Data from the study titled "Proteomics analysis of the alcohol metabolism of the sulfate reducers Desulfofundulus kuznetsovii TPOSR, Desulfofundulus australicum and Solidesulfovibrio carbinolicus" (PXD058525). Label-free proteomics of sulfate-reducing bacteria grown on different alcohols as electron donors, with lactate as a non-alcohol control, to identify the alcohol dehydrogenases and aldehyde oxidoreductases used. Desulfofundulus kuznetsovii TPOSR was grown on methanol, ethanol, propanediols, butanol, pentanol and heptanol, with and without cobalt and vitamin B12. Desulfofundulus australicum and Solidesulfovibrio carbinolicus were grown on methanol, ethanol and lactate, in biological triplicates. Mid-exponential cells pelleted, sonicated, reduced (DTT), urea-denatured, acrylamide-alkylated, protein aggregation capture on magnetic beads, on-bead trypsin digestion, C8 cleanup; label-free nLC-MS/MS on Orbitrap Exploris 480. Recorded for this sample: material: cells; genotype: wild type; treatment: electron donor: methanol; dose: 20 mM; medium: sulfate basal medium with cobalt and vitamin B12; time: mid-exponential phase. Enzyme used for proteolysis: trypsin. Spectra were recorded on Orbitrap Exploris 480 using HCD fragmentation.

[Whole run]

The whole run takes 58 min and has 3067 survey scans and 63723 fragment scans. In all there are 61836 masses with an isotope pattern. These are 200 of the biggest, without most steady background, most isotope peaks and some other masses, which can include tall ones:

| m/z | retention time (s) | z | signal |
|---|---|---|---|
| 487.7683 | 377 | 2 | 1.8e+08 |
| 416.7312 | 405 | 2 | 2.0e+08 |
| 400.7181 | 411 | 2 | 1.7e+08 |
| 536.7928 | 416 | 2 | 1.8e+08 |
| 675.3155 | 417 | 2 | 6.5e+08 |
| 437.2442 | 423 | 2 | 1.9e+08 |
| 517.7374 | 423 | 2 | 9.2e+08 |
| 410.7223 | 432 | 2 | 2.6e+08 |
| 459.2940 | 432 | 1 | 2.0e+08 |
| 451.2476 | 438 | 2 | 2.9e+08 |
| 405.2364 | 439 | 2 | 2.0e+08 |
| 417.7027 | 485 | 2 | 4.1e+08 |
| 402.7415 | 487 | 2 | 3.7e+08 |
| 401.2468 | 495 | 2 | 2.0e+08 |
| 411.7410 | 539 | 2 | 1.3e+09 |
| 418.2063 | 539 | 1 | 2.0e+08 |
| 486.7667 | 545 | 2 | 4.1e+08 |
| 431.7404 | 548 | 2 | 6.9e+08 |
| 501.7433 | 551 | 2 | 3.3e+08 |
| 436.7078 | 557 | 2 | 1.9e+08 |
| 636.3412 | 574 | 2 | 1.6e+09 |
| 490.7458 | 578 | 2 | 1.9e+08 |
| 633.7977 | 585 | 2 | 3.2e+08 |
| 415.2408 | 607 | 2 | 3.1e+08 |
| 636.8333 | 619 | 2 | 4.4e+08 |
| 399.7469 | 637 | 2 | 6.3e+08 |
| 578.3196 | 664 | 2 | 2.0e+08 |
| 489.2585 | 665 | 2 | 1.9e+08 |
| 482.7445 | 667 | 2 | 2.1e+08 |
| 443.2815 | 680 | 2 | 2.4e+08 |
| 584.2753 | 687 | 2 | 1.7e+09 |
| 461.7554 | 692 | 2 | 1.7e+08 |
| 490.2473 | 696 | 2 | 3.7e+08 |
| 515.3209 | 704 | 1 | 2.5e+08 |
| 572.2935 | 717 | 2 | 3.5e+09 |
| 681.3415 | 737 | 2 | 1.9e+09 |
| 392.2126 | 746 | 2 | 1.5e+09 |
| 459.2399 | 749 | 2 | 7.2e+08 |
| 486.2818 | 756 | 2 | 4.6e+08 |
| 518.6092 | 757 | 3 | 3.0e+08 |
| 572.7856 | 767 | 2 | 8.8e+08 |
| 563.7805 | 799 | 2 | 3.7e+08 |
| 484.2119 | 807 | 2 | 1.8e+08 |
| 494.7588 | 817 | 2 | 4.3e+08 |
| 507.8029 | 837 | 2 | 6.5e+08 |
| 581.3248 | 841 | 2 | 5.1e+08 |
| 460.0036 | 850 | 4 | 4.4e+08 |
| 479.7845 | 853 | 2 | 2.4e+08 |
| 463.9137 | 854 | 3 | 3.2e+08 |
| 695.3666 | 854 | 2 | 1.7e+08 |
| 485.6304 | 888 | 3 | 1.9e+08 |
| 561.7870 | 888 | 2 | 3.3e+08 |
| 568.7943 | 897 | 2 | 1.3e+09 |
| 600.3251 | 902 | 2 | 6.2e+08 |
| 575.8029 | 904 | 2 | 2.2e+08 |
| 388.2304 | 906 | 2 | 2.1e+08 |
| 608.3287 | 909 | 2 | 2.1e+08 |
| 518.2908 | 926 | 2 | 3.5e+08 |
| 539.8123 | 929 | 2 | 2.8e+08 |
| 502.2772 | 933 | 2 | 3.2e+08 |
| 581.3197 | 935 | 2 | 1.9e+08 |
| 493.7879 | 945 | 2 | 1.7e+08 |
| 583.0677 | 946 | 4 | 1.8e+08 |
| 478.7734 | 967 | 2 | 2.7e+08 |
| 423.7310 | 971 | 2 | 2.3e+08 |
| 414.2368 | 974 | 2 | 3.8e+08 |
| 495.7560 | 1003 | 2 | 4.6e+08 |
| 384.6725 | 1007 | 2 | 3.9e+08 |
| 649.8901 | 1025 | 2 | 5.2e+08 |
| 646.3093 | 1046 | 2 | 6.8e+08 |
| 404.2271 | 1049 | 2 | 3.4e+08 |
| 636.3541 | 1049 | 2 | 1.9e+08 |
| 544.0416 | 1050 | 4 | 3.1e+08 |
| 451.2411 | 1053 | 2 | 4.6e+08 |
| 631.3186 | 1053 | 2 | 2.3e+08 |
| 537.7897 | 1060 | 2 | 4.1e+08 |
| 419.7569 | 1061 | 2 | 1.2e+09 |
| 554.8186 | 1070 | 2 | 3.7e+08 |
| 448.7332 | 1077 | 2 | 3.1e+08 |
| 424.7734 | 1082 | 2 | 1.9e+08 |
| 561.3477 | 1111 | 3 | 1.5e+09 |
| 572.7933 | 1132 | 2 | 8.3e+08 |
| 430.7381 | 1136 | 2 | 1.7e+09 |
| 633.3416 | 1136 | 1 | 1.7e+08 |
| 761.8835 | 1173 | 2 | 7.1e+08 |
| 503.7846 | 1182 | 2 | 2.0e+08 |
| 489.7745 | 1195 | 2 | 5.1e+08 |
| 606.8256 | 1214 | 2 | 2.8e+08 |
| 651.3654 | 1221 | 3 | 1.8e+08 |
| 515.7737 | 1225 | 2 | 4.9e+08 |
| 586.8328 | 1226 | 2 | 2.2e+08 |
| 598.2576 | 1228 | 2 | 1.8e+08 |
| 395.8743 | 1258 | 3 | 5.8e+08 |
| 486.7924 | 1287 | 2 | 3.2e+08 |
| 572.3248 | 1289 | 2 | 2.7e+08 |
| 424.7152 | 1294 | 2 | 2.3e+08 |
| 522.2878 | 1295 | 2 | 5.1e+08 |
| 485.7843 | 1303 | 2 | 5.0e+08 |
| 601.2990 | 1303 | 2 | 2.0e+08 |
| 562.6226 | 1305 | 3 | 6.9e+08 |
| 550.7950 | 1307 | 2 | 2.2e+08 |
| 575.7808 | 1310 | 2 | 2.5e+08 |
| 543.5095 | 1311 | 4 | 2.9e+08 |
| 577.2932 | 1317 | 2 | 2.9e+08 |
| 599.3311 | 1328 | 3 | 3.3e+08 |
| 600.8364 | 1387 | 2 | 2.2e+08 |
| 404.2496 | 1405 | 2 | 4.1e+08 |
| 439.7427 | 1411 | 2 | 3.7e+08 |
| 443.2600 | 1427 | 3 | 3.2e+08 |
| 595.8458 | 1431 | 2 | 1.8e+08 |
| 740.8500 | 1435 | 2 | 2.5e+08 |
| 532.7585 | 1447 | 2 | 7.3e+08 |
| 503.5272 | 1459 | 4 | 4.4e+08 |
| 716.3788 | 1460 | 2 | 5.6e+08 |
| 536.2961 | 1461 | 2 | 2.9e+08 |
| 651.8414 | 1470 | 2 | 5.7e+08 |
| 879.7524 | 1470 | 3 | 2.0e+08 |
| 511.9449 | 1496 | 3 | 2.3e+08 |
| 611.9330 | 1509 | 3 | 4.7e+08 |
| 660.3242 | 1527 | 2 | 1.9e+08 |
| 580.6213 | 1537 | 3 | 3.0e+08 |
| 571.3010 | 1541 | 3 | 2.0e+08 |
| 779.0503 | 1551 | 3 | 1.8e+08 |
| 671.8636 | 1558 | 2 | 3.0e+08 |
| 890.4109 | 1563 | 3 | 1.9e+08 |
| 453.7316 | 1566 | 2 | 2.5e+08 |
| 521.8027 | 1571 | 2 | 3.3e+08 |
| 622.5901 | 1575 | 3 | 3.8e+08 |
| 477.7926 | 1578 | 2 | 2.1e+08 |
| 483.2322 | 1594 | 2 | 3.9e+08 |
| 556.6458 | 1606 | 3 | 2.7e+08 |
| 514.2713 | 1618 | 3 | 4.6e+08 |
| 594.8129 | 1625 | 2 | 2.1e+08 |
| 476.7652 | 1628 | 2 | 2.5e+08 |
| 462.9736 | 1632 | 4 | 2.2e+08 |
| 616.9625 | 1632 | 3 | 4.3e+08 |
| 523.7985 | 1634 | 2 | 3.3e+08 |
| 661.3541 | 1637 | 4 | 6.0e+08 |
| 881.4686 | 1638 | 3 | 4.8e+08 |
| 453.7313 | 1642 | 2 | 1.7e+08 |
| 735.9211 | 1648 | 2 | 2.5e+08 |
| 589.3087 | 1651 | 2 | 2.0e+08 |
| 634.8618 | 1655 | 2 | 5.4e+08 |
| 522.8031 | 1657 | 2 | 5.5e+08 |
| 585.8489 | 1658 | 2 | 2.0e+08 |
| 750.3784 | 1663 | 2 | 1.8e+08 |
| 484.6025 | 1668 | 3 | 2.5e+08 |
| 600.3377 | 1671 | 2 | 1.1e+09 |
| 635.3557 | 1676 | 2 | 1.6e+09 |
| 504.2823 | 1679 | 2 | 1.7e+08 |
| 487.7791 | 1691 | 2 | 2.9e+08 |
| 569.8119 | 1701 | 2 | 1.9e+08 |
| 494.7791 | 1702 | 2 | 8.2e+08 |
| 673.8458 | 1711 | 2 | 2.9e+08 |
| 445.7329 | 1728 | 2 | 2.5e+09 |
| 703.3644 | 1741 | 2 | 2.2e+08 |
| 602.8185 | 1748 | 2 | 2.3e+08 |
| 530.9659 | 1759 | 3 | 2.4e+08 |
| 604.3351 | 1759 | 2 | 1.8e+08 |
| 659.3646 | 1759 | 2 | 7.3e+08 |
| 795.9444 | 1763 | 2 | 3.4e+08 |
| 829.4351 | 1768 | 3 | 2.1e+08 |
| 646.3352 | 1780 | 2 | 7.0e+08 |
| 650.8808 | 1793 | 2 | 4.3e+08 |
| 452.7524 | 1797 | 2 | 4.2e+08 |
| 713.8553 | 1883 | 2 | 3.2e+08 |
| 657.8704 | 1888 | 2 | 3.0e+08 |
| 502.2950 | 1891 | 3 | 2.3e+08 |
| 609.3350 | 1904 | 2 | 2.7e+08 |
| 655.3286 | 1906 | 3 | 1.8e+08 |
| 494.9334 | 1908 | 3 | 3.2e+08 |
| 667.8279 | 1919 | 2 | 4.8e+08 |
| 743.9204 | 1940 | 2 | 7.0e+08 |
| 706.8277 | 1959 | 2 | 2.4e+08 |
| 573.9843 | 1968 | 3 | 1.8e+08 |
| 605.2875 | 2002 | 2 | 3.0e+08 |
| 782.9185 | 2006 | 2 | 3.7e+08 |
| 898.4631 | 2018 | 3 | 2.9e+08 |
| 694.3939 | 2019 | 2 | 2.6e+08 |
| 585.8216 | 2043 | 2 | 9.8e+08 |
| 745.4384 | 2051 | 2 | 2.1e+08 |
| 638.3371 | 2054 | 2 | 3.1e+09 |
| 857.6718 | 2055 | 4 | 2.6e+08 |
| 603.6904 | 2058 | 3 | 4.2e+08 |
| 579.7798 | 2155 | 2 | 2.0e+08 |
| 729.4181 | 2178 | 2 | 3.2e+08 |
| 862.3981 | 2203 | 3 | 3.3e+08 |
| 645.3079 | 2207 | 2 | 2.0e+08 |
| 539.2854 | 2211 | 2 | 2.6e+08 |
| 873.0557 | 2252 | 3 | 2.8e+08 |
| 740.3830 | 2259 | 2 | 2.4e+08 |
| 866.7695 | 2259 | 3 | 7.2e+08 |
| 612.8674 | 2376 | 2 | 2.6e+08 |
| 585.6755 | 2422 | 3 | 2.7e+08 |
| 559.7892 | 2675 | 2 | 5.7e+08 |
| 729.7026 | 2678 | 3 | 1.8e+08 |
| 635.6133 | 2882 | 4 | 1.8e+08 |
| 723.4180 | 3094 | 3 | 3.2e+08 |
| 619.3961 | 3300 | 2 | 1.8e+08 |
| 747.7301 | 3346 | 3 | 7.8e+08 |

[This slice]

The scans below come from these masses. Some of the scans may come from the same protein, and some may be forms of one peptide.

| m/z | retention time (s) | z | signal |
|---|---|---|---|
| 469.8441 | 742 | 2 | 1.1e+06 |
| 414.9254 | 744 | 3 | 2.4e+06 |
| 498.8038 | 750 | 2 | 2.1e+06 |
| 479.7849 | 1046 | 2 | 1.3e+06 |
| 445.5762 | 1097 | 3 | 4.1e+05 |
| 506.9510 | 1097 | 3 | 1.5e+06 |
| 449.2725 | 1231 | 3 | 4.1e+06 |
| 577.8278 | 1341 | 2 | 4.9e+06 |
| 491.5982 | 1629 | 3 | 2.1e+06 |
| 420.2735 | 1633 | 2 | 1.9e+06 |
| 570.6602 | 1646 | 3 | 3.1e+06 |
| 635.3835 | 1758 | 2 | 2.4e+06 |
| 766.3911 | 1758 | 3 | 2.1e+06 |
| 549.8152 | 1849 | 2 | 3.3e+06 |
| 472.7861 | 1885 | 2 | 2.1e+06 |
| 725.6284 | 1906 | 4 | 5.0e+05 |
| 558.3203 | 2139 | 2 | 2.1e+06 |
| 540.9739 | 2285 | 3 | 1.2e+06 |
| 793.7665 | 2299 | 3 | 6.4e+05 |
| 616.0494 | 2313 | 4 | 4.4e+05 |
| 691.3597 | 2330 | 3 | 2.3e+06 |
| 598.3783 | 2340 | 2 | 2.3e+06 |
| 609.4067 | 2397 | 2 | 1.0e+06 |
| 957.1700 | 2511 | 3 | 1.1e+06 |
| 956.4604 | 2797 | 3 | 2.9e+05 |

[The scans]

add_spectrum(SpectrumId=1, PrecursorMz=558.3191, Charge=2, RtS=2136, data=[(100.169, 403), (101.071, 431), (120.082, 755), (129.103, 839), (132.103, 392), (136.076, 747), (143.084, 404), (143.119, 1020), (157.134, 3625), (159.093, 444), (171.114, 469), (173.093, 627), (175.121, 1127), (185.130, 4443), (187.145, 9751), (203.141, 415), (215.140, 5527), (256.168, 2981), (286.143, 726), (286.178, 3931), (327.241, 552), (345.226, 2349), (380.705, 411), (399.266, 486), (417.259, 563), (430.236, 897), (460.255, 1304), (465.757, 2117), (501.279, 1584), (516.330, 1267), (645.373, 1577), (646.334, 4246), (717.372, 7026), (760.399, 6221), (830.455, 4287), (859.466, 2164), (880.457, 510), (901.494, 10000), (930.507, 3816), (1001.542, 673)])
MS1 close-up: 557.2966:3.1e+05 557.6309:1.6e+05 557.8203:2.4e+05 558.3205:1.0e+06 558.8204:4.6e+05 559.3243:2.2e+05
Ranking: {"TLALAWDIGR": 0.99}
Assignments:
143.119 int IG-CO
157.134 int LA-CO
159.093 imm(W)
171.114 int IG
175.121 y1
185.130 int LA
187.145 a2
215.140 b2
256.168 int ALA
286.143 int DIG
286.178 b3
345.226 y3
399.266 b4
460.255 y4
646.334 y5
717.372 y6
830.455 y7
901.494 y8

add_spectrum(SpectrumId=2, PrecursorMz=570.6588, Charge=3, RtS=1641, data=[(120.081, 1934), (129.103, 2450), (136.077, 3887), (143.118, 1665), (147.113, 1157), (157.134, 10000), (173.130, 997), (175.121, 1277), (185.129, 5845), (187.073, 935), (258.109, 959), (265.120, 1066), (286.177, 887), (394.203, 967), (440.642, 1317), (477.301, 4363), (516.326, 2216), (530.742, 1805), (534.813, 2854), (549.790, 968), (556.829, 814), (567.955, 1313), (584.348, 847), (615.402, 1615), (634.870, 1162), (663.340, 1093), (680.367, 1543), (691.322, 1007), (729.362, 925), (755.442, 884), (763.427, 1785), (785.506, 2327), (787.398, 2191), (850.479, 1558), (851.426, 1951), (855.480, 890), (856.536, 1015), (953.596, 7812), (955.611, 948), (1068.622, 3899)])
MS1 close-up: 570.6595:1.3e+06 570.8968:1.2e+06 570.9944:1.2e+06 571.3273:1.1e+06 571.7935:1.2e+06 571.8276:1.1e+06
Ranking: {"AIAGETVDPAGLVAAAKR": 0.99}
Assignments:
157.134 a2
175.121 y1
185.129 b2
187.073 int GE
258.109 int AGE
477.301 y10^2
516.326 y5
534.813 y11^2
584.348 y12^2
615.402 y6
634.870 y13^2
763.427 y16^2
785.506 y8
855.480 p^2
856.536 y9
953.596 y10
1068.622 y11

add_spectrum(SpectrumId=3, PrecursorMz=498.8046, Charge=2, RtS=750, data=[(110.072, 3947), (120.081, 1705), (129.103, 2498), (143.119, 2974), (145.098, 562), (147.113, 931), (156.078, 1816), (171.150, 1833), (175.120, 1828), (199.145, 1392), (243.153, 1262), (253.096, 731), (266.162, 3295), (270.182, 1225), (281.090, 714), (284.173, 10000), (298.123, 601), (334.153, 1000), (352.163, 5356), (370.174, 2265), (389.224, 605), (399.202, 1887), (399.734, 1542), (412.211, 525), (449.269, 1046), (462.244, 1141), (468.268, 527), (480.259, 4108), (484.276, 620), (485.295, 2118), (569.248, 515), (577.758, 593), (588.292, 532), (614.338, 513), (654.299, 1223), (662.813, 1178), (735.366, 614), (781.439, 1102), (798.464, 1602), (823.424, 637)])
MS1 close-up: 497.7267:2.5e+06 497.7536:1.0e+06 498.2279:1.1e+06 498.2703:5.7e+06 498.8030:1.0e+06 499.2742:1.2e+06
Ranking: {"VVALEPGRR": 0.99}
Assignments:
171.150 a2
175.120 y1
199.145 b2
243.153 y4^2
270.182 b3
399.734 y7^2
449.269 y8^2
468.268 y4-NH3
485.295 y4
614.338 y5
781.439 y7-NH3
798.464 y7

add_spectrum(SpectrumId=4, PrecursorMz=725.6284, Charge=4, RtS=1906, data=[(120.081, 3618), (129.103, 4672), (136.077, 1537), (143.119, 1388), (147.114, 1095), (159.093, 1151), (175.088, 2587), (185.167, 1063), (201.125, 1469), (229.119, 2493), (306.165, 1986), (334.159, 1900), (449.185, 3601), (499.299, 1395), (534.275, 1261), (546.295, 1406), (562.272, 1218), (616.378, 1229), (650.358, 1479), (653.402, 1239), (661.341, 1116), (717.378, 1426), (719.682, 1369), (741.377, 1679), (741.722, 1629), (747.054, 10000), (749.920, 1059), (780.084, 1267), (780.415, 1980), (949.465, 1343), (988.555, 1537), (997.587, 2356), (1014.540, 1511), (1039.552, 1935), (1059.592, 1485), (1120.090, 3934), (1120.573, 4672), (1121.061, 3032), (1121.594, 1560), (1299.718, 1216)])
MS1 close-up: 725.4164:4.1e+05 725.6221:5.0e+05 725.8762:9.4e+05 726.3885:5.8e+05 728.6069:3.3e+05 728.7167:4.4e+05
Ranking: {"FWDLVPNEDWVAKPVEKDGKPASGSK": 0.90}
Assignments:
120.081 imm(F)
129.103 y1-H2O
147.114 y1
159.093 imm(W)
201.125 int DL-CO
229.119 int DL
306.165 a2
334.159 b2
449.185 b3
534.275 a4
546.295 y6
562.272 b4
650.358 y13^2
661.341 b5
747.054 y21^3
749.920 y15^2
780.084 y22^3
780.415 y22^3+i
1014.540 y19^2
1120.090 y21^2
1299.718 y13

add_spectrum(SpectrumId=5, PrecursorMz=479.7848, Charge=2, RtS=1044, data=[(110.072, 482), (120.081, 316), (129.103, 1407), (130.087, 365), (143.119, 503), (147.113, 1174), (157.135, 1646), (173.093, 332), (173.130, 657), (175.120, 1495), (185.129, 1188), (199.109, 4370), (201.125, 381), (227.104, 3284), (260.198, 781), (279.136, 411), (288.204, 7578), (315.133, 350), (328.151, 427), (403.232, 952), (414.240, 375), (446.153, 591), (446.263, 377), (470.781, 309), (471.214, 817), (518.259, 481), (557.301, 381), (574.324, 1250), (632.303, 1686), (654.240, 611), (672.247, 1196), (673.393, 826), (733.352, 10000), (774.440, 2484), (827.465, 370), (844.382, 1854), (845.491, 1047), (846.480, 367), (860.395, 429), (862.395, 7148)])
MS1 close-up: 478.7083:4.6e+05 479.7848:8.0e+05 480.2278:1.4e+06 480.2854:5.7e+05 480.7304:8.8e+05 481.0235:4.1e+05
Ranking: {"LATVQADLK": 0.99}
Assignments:
129.103 y1-H2O
130.087 y1-NH3
147.113 y1
157.135 a2
185.129 b2
260.198 y2
414.240 y8-H2O^2
446.263 y4
470.781 p-H2O^2
557.301 y5-NH3
574.324 y5
673.393 y6
774.440 y7
827.465 y8-H2O

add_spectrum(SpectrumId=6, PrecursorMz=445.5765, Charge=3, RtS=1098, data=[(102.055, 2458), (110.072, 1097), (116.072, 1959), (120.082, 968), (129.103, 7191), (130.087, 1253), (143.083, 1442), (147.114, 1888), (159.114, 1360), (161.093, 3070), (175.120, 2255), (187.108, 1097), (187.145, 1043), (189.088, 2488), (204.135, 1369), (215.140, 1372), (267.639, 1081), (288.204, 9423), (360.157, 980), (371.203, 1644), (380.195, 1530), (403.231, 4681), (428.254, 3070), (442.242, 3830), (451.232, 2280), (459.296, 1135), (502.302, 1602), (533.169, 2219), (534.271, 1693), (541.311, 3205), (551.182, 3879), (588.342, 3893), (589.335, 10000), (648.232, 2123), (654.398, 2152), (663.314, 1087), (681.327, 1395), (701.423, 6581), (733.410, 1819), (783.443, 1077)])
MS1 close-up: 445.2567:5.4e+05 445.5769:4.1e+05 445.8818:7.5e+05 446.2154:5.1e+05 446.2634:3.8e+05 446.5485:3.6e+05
Ranking: {"PAGPGATELVAHSK": 0.99}
Assignments:
102.055 imm(E)
110.072 imm(H)
129.103 y1-H2O
130.087 y1-NH3
147.114 y1
371.203 y3
380.195 b5
442.242 y4
451.232 b6
534.271 b7-H2O
541.311 y5
654.398 y6
663.314 b8-H2O
681.327 b8
783.443 y7

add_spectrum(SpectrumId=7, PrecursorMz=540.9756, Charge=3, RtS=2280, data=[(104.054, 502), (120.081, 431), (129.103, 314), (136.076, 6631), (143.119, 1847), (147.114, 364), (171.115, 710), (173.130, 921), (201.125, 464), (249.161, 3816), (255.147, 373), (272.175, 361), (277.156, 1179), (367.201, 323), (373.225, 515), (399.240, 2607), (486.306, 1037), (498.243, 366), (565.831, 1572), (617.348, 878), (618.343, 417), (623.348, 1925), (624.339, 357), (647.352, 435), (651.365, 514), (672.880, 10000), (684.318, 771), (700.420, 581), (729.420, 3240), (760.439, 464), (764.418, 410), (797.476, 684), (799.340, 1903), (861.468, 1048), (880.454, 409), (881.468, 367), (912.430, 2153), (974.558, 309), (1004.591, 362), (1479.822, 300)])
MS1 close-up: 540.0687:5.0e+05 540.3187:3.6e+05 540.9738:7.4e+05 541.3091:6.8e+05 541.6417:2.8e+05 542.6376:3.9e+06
Ranking: {"YLVDRLPFMITPR": 0.99}
Assignments:
104.054 imm(M)
120.081 imm(F)
136.076 imm(Y)
249.161 a2
255.147 y2-NH3
272.175 y2
277.156 b2
373.225 y3
486.306 y4
565.831 y9^2
617.348 y5
623.348 y10^2
647.352 b5
672.880 y11^2
729.420 y12^2
760.439 b6
764.418 y6
861.468 y7
974.558 y8
Further peaks fit a co-eluting peptide: GLIDWMGYK/2 at m/z 541.78, with y1 147.114, b2 171.115, y3 367.201, y4 498.243, y5 684.318, y7 912.430

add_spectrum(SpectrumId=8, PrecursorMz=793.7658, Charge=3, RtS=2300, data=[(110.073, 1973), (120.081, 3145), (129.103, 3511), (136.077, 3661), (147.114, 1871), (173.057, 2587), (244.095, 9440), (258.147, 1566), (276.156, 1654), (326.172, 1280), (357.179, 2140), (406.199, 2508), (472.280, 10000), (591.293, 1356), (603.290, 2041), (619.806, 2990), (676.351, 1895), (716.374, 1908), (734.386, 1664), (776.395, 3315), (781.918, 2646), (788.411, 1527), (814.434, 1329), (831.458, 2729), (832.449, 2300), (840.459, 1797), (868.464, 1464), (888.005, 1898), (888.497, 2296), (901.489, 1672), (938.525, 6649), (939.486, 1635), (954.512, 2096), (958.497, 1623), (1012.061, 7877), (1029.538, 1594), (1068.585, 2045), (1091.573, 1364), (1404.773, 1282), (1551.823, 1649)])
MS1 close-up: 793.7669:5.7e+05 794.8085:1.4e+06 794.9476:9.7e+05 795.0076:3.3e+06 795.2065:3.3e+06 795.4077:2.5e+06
Ranking: {"DGALFTLVHDRVAAVNLDPVEK": 0.99}
Assignments:
110.073 imm(H)
120.081 imm(F)
129.103 y1-H2O
147.114 y1
173.057 b2
244.095 b3
258.147 y2-H2O
276.156 y2
326.172 int LDP
357.179 b4
472.280 y4
781.918 y14^2
814.434 y7
831.458 y15^2
840.459 b16^2
888.005 y16^2
938.525 y17^2
954.512 b9
1012.061 y18^2
Further peaks fit a co-eluting peptide: RPDYAAHLAGEGLAELLGNADAR/3 at m/z 794.08, with b5 603.290, y7 716.374, y9 958.497, y10 1029.538

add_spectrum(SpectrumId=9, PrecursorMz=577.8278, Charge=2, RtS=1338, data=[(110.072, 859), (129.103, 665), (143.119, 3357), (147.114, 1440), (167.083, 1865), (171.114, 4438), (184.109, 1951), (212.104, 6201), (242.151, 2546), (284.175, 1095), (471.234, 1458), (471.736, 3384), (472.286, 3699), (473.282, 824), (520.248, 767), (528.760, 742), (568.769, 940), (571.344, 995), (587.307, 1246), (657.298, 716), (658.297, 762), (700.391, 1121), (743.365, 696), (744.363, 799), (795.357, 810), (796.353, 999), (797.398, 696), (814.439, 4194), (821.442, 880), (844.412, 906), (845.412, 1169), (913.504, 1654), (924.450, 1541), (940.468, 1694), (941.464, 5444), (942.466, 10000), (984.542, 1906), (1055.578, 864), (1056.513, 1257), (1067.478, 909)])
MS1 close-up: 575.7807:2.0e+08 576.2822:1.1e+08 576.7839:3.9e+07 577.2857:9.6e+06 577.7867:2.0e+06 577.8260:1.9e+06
Ranking: {"VAAVNLDPVEK": 0.99}
Assignments:
129.103 y1-H2O
143.119 a2
147.114 y1
171.114 b2
242.151 b3
587.307 y5
700.391 y6
814.439 y7
913.504 y8
984.542 y9
1055.578 y10

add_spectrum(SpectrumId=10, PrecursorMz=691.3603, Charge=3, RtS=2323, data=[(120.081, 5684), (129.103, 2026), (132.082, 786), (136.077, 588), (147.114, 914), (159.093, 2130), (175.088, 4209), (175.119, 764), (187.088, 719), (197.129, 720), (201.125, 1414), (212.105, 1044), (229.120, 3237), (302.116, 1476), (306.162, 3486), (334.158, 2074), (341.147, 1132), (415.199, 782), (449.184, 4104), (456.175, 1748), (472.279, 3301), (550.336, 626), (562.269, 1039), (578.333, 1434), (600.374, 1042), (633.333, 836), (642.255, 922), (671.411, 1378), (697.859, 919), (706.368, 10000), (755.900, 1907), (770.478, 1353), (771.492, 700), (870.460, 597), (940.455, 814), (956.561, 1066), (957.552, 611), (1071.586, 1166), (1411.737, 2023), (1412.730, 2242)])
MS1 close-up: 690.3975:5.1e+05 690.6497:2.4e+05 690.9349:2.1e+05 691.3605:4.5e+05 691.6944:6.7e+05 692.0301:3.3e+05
Against scan 4, this peptide measures about 827.43 Da lighter. The peaks in common include that scan's b2, b3, b4 and y1. Shifted by that mass, divided by the ion's charge: scan 4's y21^2 to 706.368 (y12^2 here).
Ranking: {"FWDLVPNEDWVAKPVEK": 0.99}
Assignments:
120.081 imm(F)
129.103 y1-H2O
147.114 y1
159.093 imm(W)
197.129 int VP
201.125 int DL-CO
212.105 int PN
229.120 int DL
302.116 int WD
306.162 a2
334.158 b2
341.147 int PNE
415.199 int WDL
449.184 b3
456.175 int PNED
472.279 y4
562.269 b4
600.374 y5
642.255 int PNEDW
671.411 y6
697.859 y12-NH3^2
706.368 y12^2
755.900 y13^2
770.478 y7
956.561 y8
1071.586 y9
1411.737 y12
1412.730 y12+i

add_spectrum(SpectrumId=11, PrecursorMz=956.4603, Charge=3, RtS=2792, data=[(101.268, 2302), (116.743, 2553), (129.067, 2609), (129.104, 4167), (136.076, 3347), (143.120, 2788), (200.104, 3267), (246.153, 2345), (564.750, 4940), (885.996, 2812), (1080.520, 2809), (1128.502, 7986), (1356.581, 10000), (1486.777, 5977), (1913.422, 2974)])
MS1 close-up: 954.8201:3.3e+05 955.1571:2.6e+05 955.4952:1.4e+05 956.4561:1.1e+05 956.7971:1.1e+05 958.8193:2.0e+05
Ranking: {"GAAVDVTLIDAAGNELPMPSGFDDFSEK via the M+1 peak": 0.60}
Assignments:
129.067 b2
129.104 y1-H2O
200.104 b3
564.750 y10^2
1128.502 y10
1356.581 y12

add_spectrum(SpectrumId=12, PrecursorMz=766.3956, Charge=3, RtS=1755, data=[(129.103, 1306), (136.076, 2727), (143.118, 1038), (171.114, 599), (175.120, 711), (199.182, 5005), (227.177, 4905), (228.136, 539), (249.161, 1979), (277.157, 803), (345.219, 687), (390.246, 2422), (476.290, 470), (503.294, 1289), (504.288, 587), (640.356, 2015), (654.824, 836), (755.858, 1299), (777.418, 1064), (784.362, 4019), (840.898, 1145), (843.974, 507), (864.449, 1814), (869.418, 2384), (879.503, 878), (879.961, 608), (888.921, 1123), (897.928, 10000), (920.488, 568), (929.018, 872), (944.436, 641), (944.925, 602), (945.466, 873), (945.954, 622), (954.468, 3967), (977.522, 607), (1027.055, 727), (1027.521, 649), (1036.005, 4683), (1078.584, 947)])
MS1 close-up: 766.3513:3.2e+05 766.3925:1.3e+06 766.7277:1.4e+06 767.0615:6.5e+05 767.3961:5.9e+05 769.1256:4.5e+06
Ranking: {"IIYLGGLGSDDDTLSHHLQSR": 0.99}
Assignments:
136.076 imm(Y)
143.118 int LG-CO
171.114 int LG
175.120 y1
199.182 a2
227.177 b2
228.136 int LGG
249.161 int IY-CO
277.157 int IY
390.246 b3
503.294 y4
640.356 y5
654.824 y11^2
755.858 y13^2
777.418 y6
784.362 y14^2
840.898 y15^2
864.449 y7
869.418 y16^2
897.928 b17^2
945.466 b18-H2O^2
945.954 y18-NH3^2
977.522 y8
1036.005 y19^2
1078.584 y9

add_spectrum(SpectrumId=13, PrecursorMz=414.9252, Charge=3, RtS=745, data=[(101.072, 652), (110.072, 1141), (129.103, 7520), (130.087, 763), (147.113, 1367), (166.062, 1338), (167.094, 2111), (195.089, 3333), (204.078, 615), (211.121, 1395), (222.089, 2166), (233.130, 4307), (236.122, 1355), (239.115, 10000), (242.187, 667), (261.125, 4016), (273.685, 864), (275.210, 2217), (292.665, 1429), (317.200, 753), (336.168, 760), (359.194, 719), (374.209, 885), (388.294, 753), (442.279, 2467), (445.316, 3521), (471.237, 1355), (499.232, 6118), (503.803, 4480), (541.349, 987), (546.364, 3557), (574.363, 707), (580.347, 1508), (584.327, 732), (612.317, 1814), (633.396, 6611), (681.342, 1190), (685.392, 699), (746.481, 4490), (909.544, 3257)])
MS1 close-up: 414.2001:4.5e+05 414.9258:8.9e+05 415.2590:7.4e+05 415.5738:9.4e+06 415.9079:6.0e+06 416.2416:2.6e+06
Ranking: {"RLATVQADLKK": 0.90}
Assignments:
101.072 imm(Q)
129.103 y1-H2O
130.087 y1-NH3
147.113 y1
275.210 y2
388.294 y3
442.279 b4
541.349 b5
574.363 y5
685.392 y6-NH3
Further peaks fit a co-eluting peptide: THPYISTGLKK/3 at m/z 415.57, with b2 239.115, b3 336.168, y4 445.316, b4 499.232, y5 546.364, b5 612.317, y6 633.396, y7 746.481, y8 909.544

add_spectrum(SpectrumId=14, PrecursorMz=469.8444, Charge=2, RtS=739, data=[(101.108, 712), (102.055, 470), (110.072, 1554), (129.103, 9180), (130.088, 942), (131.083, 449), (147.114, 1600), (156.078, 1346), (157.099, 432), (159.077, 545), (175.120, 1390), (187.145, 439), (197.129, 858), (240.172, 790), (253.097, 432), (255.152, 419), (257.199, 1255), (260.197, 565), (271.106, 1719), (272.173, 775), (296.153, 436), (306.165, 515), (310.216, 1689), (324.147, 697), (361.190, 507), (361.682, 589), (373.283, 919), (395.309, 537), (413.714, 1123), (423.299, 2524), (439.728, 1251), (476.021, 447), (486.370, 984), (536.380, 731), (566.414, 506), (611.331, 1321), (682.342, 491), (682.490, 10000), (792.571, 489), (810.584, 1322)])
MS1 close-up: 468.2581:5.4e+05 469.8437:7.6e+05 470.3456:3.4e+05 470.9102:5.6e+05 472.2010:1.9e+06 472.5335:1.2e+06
Ranking: {"KKPVIILK": 0.99}
Assignments:
101.108 a1
129.103 y1-H2O
130.088 y1-NH3
147.114 y1
240.172 b2-NH3
257.199 b2
260.197 y2
310.216 int PVI
373.283 y3
423.299 int PVII
486.370 y4
536.380 int PVIIL
566.414 b5
682.490 y6
792.571 b7
810.584 y7

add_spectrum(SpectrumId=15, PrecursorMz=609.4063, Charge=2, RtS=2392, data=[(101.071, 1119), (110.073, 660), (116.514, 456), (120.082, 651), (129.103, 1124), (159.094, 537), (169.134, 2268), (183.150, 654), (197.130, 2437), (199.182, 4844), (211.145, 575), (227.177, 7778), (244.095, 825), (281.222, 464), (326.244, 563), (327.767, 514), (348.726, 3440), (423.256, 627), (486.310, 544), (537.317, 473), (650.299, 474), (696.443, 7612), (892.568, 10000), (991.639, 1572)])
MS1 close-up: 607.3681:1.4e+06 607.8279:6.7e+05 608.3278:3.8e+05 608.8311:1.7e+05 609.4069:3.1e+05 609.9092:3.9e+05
Ranking: {"LIVPVPLLTPR": 0.90}
Assignments:
169.134 int VP-CO
183.150 int PL-CO
197.130 int VP
199.182 a2
211.145 int PL
227.177 b2
326.244 b3
348.726 y6^2
486.310 y4
696.443 y6
892.568 y8
991.639 y9

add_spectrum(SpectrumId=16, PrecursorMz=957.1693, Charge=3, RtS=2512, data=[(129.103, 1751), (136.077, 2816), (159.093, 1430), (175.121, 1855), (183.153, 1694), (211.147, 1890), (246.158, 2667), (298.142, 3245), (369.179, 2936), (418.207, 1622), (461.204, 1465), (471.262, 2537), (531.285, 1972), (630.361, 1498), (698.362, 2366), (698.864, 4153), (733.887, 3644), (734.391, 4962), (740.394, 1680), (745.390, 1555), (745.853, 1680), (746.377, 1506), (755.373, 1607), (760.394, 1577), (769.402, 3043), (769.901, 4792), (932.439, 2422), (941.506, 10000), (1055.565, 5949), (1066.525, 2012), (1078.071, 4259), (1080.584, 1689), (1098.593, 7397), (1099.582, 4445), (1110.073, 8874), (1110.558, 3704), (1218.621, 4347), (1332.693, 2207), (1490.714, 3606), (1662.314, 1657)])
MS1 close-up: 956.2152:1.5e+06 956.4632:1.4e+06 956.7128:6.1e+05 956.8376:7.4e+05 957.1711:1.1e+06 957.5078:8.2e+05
Ranking: {"ETIEELRGGLPAEAALYNPVDVLGDAR via the M+1 peak": 0.99}
Assignments:
136.077 imm(Y)
175.121 y1
183.153 int LP-CO
211.147 int LP
246.158 y2
298.142 int PAE
369.179 int PAEA
418.207 y4
471.262 y9^2
531.285 y5
630.361 y6
698.362 b13^2
698.864 b13^2+i
733.887 b14^2
734.391 b14^2+i
745.390 y7
760.394 b15-H2O^2
769.402 b15^2
769.901 b15^2+i
941.506 y9
1055.565 y10
1080.584 b10-H2O
1098.593 b10
1218.621 y11

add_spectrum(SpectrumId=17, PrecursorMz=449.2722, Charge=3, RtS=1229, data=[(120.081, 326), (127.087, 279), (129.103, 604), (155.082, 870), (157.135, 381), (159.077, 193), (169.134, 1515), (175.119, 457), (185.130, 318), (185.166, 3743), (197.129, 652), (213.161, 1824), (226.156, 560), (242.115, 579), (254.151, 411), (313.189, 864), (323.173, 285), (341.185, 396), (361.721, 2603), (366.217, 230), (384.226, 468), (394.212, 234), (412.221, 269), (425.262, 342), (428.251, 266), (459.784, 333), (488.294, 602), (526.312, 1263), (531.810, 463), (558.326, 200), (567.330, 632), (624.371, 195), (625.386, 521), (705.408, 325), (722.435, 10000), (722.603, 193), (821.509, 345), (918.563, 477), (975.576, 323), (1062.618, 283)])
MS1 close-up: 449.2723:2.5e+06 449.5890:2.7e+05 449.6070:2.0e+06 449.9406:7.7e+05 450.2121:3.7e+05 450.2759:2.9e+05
Ranking: {"VLASGPVPVTHLR": 0.99}
Assignments:
127.087 int GP-CO
155.082 int GP
157.135 int LA-CO
159.077 int AS
169.134 int PV-CO
175.119 y1
185.130 int LA
185.166 a2
197.129 int PV
213.161 b2
242.115 int SGP
254.151 int GPV
313.189 y5^2
341.185 int SGPV
361.721 y6^2
425.262 y3
428.251 b5
459.784 y8^2
488.294 y9^2
526.312 y4
531.810 y10^2
558.326 y11-H2O^2
567.330 y11^2
624.371 b7
625.386 y5
705.408 y6-NH3
722.435 y6
821.509 y7
918.563 y8
975.576 y9
1062.618 y10

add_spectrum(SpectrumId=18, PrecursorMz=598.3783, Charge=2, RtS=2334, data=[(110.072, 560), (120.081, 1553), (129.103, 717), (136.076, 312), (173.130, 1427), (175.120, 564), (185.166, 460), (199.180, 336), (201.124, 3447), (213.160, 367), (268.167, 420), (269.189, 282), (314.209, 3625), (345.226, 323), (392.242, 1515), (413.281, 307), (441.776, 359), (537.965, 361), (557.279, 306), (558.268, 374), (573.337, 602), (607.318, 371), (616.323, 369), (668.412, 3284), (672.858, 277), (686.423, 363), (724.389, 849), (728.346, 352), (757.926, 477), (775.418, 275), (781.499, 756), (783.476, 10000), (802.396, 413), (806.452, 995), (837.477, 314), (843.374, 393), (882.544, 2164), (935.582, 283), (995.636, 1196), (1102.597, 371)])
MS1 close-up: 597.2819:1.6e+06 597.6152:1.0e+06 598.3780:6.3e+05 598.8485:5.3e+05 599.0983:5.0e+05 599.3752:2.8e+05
Ranking: {"SLIVPLVEGLR": 0.99}
Assignments:
173.130 a2
175.120 y1
185.166 int IV-CO
201.124 b2
213.160 int IV
314.209 b3
345.226 y3
392.242 y7^2
413.281 b4
441.776 y8^2
573.337 y5
668.412 y6-H2O
686.423 y6
783.476 y7
882.544 y8
995.636 y9
Further peaks fit a co-eluting peptide: RLVLADIPGLIEGAHLGQGLGHR/4 at m/z 598.85, with y7 724.389, b7 781.499, y8 837.477, y11 1102.597

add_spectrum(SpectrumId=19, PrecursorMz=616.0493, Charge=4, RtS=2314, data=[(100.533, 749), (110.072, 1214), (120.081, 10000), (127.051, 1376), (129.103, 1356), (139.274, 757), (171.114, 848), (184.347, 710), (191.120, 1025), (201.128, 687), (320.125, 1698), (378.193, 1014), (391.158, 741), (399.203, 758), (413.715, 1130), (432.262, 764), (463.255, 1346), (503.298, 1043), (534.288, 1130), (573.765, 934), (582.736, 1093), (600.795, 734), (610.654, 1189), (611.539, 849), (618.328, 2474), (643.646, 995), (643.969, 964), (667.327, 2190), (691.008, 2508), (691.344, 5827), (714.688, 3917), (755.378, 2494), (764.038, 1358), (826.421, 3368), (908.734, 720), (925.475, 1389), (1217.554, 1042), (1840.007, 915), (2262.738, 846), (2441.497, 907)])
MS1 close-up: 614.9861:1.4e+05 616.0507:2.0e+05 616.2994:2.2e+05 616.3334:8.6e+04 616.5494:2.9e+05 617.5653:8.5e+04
Ranking: {"GDFAAADREAASTMAAVAHDAGLSR": 0.90}
Assignments:
110.072 imm(H)
120.081 imm(F)
171.114 int AV
320.125 b3
378.193 y7^2
391.158 b4
413.715 y8^2
432.262 y4
463.255 y9^2
503.298 y5
534.288 y11^2
611.539 p-H2O^4
618.328 y6
643.646 y19^3
667.327 y20^3
691.008 y21^3
691.344 y21^3+i
714.688 y22^3
755.378 y7
826.421 y8
925.475 y9

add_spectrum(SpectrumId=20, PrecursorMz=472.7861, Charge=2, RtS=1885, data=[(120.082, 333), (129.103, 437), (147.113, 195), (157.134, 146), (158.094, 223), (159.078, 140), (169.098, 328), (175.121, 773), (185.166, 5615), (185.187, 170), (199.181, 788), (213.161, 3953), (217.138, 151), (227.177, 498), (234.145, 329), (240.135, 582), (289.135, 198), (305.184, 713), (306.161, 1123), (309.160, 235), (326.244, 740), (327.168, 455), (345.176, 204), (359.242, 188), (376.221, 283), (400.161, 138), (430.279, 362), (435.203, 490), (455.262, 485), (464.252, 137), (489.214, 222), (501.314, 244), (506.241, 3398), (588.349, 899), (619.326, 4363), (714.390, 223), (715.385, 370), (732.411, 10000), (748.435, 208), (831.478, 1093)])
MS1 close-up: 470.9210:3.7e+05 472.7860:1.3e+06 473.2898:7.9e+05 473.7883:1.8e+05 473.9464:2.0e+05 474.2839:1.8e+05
Ranking: {"LVLLAEMR": 0.99}
Assignments:
158.094 y1-NH3
175.121 y1
185.166 a2
199.181 int LL-CO
213.161 b2
227.177 int LL
289.135 y2-NH3
306.161 y2
326.244 b3
435.203 y3
489.214 y4-NH3
506.241 y4
619.326 y5
715.385 y6-NH3
732.411 y6
831.478 y7

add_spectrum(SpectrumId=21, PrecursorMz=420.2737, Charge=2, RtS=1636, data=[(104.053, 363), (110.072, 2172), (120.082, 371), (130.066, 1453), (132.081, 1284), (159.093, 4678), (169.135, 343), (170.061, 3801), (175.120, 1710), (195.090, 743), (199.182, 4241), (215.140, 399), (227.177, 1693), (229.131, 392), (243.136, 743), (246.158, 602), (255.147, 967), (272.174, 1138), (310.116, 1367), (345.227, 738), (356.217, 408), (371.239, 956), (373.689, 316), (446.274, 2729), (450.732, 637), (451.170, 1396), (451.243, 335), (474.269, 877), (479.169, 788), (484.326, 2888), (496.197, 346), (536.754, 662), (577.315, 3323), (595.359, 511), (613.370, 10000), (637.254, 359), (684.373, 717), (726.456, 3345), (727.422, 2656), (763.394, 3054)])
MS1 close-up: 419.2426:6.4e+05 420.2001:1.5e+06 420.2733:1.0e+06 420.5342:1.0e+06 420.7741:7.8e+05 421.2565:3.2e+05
Ranking: {"ILELVPR": 0.99}
Assignments:
175.120 y1
199.182 a2
215.140 int LE-CO
227.177 b2
243.136 int LE
255.147 y2-NH3
272.174 y2
356.217 b3
371.239 y3
484.326 y4
595.359 y5-H2O
613.370 y5
726.456 y6
Further peaks fit a co-eluting peptide: WDGHWMTVAR/3 at m/z 420.20, with y2 246.158, y3 345.227, y4 446.274, b4 496.197, y5 577.315, y6 763.394

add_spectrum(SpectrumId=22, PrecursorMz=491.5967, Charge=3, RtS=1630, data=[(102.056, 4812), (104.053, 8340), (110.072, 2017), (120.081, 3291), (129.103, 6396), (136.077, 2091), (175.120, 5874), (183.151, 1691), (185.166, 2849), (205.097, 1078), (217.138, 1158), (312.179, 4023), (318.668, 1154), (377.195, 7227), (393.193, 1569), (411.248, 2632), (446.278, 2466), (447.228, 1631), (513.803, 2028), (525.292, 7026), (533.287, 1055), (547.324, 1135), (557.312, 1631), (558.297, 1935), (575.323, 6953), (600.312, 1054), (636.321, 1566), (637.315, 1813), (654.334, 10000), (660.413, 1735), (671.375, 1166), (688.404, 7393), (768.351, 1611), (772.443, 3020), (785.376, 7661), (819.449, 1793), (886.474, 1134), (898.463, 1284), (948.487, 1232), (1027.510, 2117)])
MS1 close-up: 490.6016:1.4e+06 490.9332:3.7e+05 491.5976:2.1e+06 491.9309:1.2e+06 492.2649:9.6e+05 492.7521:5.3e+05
Ranking: {"KGFIEIMENVHR": 0.99}
Assignments:
102.056 imm(E)
104.053 imm(M)
110.072 imm(H)
120.081 imm(F)
175.120 y1
205.097 int GF
312.179 y2
318.668 y5-H2O^2
393.193 y6^2
411.248 y3
446.278 b4
447.228 int GFIE
525.292 y4
547.324 a5
557.312 b5-H2O
558.297 b5-NH3
575.323 b5
636.321 y5-H2O
637.315 y5-NH3
654.334 y5
660.413 a6
671.375 b6-NH3
688.404 b6
768.351 y6-NH3
785.376 y6
819.449 b7
898.463 y7
948.487 b8
1027.510 y8

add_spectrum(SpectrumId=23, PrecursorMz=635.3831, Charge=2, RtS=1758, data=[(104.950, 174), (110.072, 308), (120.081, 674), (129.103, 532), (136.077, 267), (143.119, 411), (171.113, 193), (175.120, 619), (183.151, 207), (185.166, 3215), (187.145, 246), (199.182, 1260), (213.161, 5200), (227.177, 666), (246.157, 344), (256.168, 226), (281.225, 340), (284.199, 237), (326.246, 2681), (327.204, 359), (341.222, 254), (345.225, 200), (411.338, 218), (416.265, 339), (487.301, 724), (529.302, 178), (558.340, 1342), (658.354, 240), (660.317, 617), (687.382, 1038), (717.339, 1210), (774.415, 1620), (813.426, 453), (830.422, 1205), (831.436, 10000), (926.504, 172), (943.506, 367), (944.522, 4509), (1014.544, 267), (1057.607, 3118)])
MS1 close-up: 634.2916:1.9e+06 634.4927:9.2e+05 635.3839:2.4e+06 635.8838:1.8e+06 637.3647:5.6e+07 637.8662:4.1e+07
Ranking: {"LVLLGSEAAAVAR": 0.99}
Assignments:
143.119 int LG-CO
171.113 int LG
175.120 y1
185.166 a2
199.182 int LL-CO
213.161 b2
227.177 int LL
246.157 y2
284.199 int LLG
326.246 b3
345.225 y3
416.265 y4
487.301 y5
529.302 y11^2
558.340 y6
687.382 y7
774.415 y8
813.426 y9-H2O
831.436 y9
926.504 y10-H2O
944.522 y10
1057.607 y11
Further peaks fit a co-eluting peptide: VGVAIIGPAGEMR/2 at m/z 635.35, with b3 256.168, b4 327.204, y6 660.317, y7 717.339, y8 830.422, y9 943.506, y10 1014.544

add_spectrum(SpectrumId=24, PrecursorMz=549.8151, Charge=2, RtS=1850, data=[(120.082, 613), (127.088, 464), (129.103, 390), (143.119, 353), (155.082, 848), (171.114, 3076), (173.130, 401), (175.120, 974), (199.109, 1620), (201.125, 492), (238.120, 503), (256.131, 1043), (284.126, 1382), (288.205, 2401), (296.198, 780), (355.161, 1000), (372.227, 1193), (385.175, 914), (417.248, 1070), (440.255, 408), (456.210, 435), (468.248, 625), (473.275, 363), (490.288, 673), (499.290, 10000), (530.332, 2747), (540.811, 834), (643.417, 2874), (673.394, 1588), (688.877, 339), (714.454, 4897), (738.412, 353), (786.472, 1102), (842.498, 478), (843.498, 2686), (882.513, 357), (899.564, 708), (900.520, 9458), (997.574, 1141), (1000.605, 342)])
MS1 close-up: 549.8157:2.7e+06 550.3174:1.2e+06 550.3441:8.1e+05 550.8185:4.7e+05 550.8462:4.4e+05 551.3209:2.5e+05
Ranking: {"TPGEALLELR": 0.99}
Assignments:
127.088 int PG-CO
155.082 int PG
171.114 a2
175.120 y1
199.109 b2
238.120 b3-H2O
256.131 b3
284.126 int PGE
288.205 y2
355.161 int PGEA
385.175 b4
417.248 y3
456.210 b5
468.248 int PGEAL
490.288 y9-H2O^2
499.290 y9^2
530.332 y4
540.811 p-H2O^2
643.417 y5
714.454 y6
843.498 y7
882.513 y8-H2O
900.520 y8
997.574 y9
Further peaks fit a co-eluting peptide: VTLLSLTPAGK/2 at m/z 550.34, with b2 201.125, y4 372.227, y5 473.275, y7 673.394, y8 786.472, y9 899.564, y10 1000.605

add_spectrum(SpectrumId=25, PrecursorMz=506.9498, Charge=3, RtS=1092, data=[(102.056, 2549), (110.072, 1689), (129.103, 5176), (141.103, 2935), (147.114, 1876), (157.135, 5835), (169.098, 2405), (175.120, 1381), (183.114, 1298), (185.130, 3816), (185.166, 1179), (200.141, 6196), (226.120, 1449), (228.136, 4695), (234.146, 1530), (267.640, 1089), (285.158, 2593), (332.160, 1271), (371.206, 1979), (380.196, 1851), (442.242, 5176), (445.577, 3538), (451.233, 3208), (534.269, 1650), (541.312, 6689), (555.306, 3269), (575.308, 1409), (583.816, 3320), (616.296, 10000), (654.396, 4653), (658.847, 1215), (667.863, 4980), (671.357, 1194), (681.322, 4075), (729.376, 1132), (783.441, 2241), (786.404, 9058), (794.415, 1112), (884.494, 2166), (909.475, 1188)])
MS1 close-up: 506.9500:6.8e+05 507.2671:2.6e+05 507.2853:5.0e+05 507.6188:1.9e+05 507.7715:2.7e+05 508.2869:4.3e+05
Compared with scan 6, this peptide measures about 184.12 Da heavier. The two peak together, so the shorter may have broken off the longer in the ion source. Shared peaks include scan 6's y1, y3, y4, y5, y6 and y7.
Ranking: {"LAPAGPGATELVAHSK": 0.99}
Assignments:
102.056 imm(E)
110.072 imm(H)
129.103 y1-H2O
141.103 int AP-CO
147.114 y1
157.135 a2
169.098 int AP
185.130 b2
226.120 int PAG
234.146 y2
371.206 y3
380.196 int PAGPG
442.242 y4
445.577 y14^3
451.233 int PAGPGA
541.312 y5
555.306 y11^2
575.308 y12-NH3^2
583.816 y12^2
654.396 y6
667.863 y14^2
783.441 y7
884.494 y8

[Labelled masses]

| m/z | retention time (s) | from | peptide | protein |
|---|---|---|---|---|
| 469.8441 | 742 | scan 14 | KKPVIILK | Acetyltransferase (A0A1M4UC09) |
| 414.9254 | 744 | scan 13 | RLATVQADLKK | D-alanyl-D-alanine dipeptidase (A0A4P6HQF1) |
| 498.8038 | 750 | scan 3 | VVALEPGRR | DUF2867 domain-containing protein (A0A4P6HR32) |
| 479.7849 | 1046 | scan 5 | LATVQADLK | D-alanyl-D-alanine dipeptidase (A0A4P6HQF1) |
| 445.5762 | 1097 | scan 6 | PAGPGATELVAHSK | DUF2867 domain-containing protein (A0A4P6HR32) |
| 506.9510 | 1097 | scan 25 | LAPAGPGATELVAHSK | DUF2867 domain-containing protein (A0A4P6HR32) |
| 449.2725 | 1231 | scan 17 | VLASGPVPVTHLR | DUF2867 domain-containing protein (A0A4P6HR32) |
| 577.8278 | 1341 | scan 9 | VAAVNLDPVEK | amrS |
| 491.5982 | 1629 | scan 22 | KGFIEIMENVHR | a variant or close relative of Acetyltransferase (A0A1M4UC09) |
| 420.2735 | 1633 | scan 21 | ILELVPR | DUF2867 domain-containing protein (A0A4P6HR32) |
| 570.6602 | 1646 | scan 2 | AIAGETVDPAGLVAAAKR | amrS |
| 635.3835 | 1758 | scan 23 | LVLLGSEAAAVAR | a variant or close relative of Acetyltransferase (A0A1M4UC09) |
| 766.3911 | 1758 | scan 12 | IIYLGGLGSDDDTLSHHLQSR | DUF2867 domain-containing protein (A0A4P6HR32) |
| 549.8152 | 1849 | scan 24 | TPGEALLELR | DUF2867 domain-containing protein (A0A4P6HR32) |
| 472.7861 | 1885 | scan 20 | LVLLAEMR | DUF2867 domain-containing protein (A0A4P6HR32) |
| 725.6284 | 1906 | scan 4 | FWDLVPNEDWVAKPVEKDGKPASGSK | D-alanyl-D-alanine dipeptidase (A0A4P6HQF1) |
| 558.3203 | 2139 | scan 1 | TLALAWDIGR | amrS |
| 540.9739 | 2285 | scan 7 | YLVDRLPFMITPR | DUF2867 domain-containing protein (A0A4P6HR32) |
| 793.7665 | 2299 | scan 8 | DGALFTLVHDRVAAVNLDPVEK | amrS |
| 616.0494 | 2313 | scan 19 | GDFAAADREAASTMAAVAHDAGLSR | DUF2867 domain-containing protein (A0A4P6HR32) |
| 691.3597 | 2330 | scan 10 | FWDLVPNEDWVAKPVEK | D-alanyl-D-alanine dipeptidase (A0A4P6HQF1) |
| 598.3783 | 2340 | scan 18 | SLIVPLVEGLR | DUF2867 domain-containing protein (A0A4P6HR32) |
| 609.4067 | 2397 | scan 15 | LIVPVPLLTPR | DUF2867 domain-containing protein (A0A4P6HR32) |
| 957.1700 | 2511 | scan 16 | ETIEELRGGLPAEAALYNPVDVLGDAR via the M+1 peak | Acetyltransferase (A0A1M4UC09) |
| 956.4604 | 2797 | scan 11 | GAAVDVTLIDAAGNELPMPSGFDDFSEK via the M+1 peak (uncertain) | D-alanyl-D-alanine dipeptidase (A0A4P6HQF1), if the peptide is right |

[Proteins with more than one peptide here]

- Scans 1, 2, 8 and 9: 4 peptides of AmmeMemoRadiSam system radical SAM enzyme (amrS, A0A4V0YR18, Solidesulfovibrio carbinolicus). These scans cover residues 41-62, 103-120 and 269-278 of its 338 residues.
- Scans 3, 6, 7, 12, 15, 17, 18, 19, 20, 21, 24 and 25: 12 peptides of DUF2867 domain-containing protein (C3Y92_16105, A0A4P6HR32, Solidesulfovibrio carbinolicus). These scans cover residues 86-131, 137-149, 166-178, 237-247, 262-272, 282-288 and 409-451 of its 510 residues.
- Scans 4, 5, 10 and 13: 4 peptides of D-alanyl-D-alanine dipeptidase (C3Y92_17910, A0A4P6HQF1, Solidesulfovibrio carbinolicus). These scans cover residues 80-90 and 110-135 of its 220 residues. Scan 11 may belong here too.
- Scans 14, 16, 22 and 23: 4 peptides of Acetyltransferase (SAMN02745218_00464, A0A1M4UC09, Desulfofundulus australicus) or of its close relatives.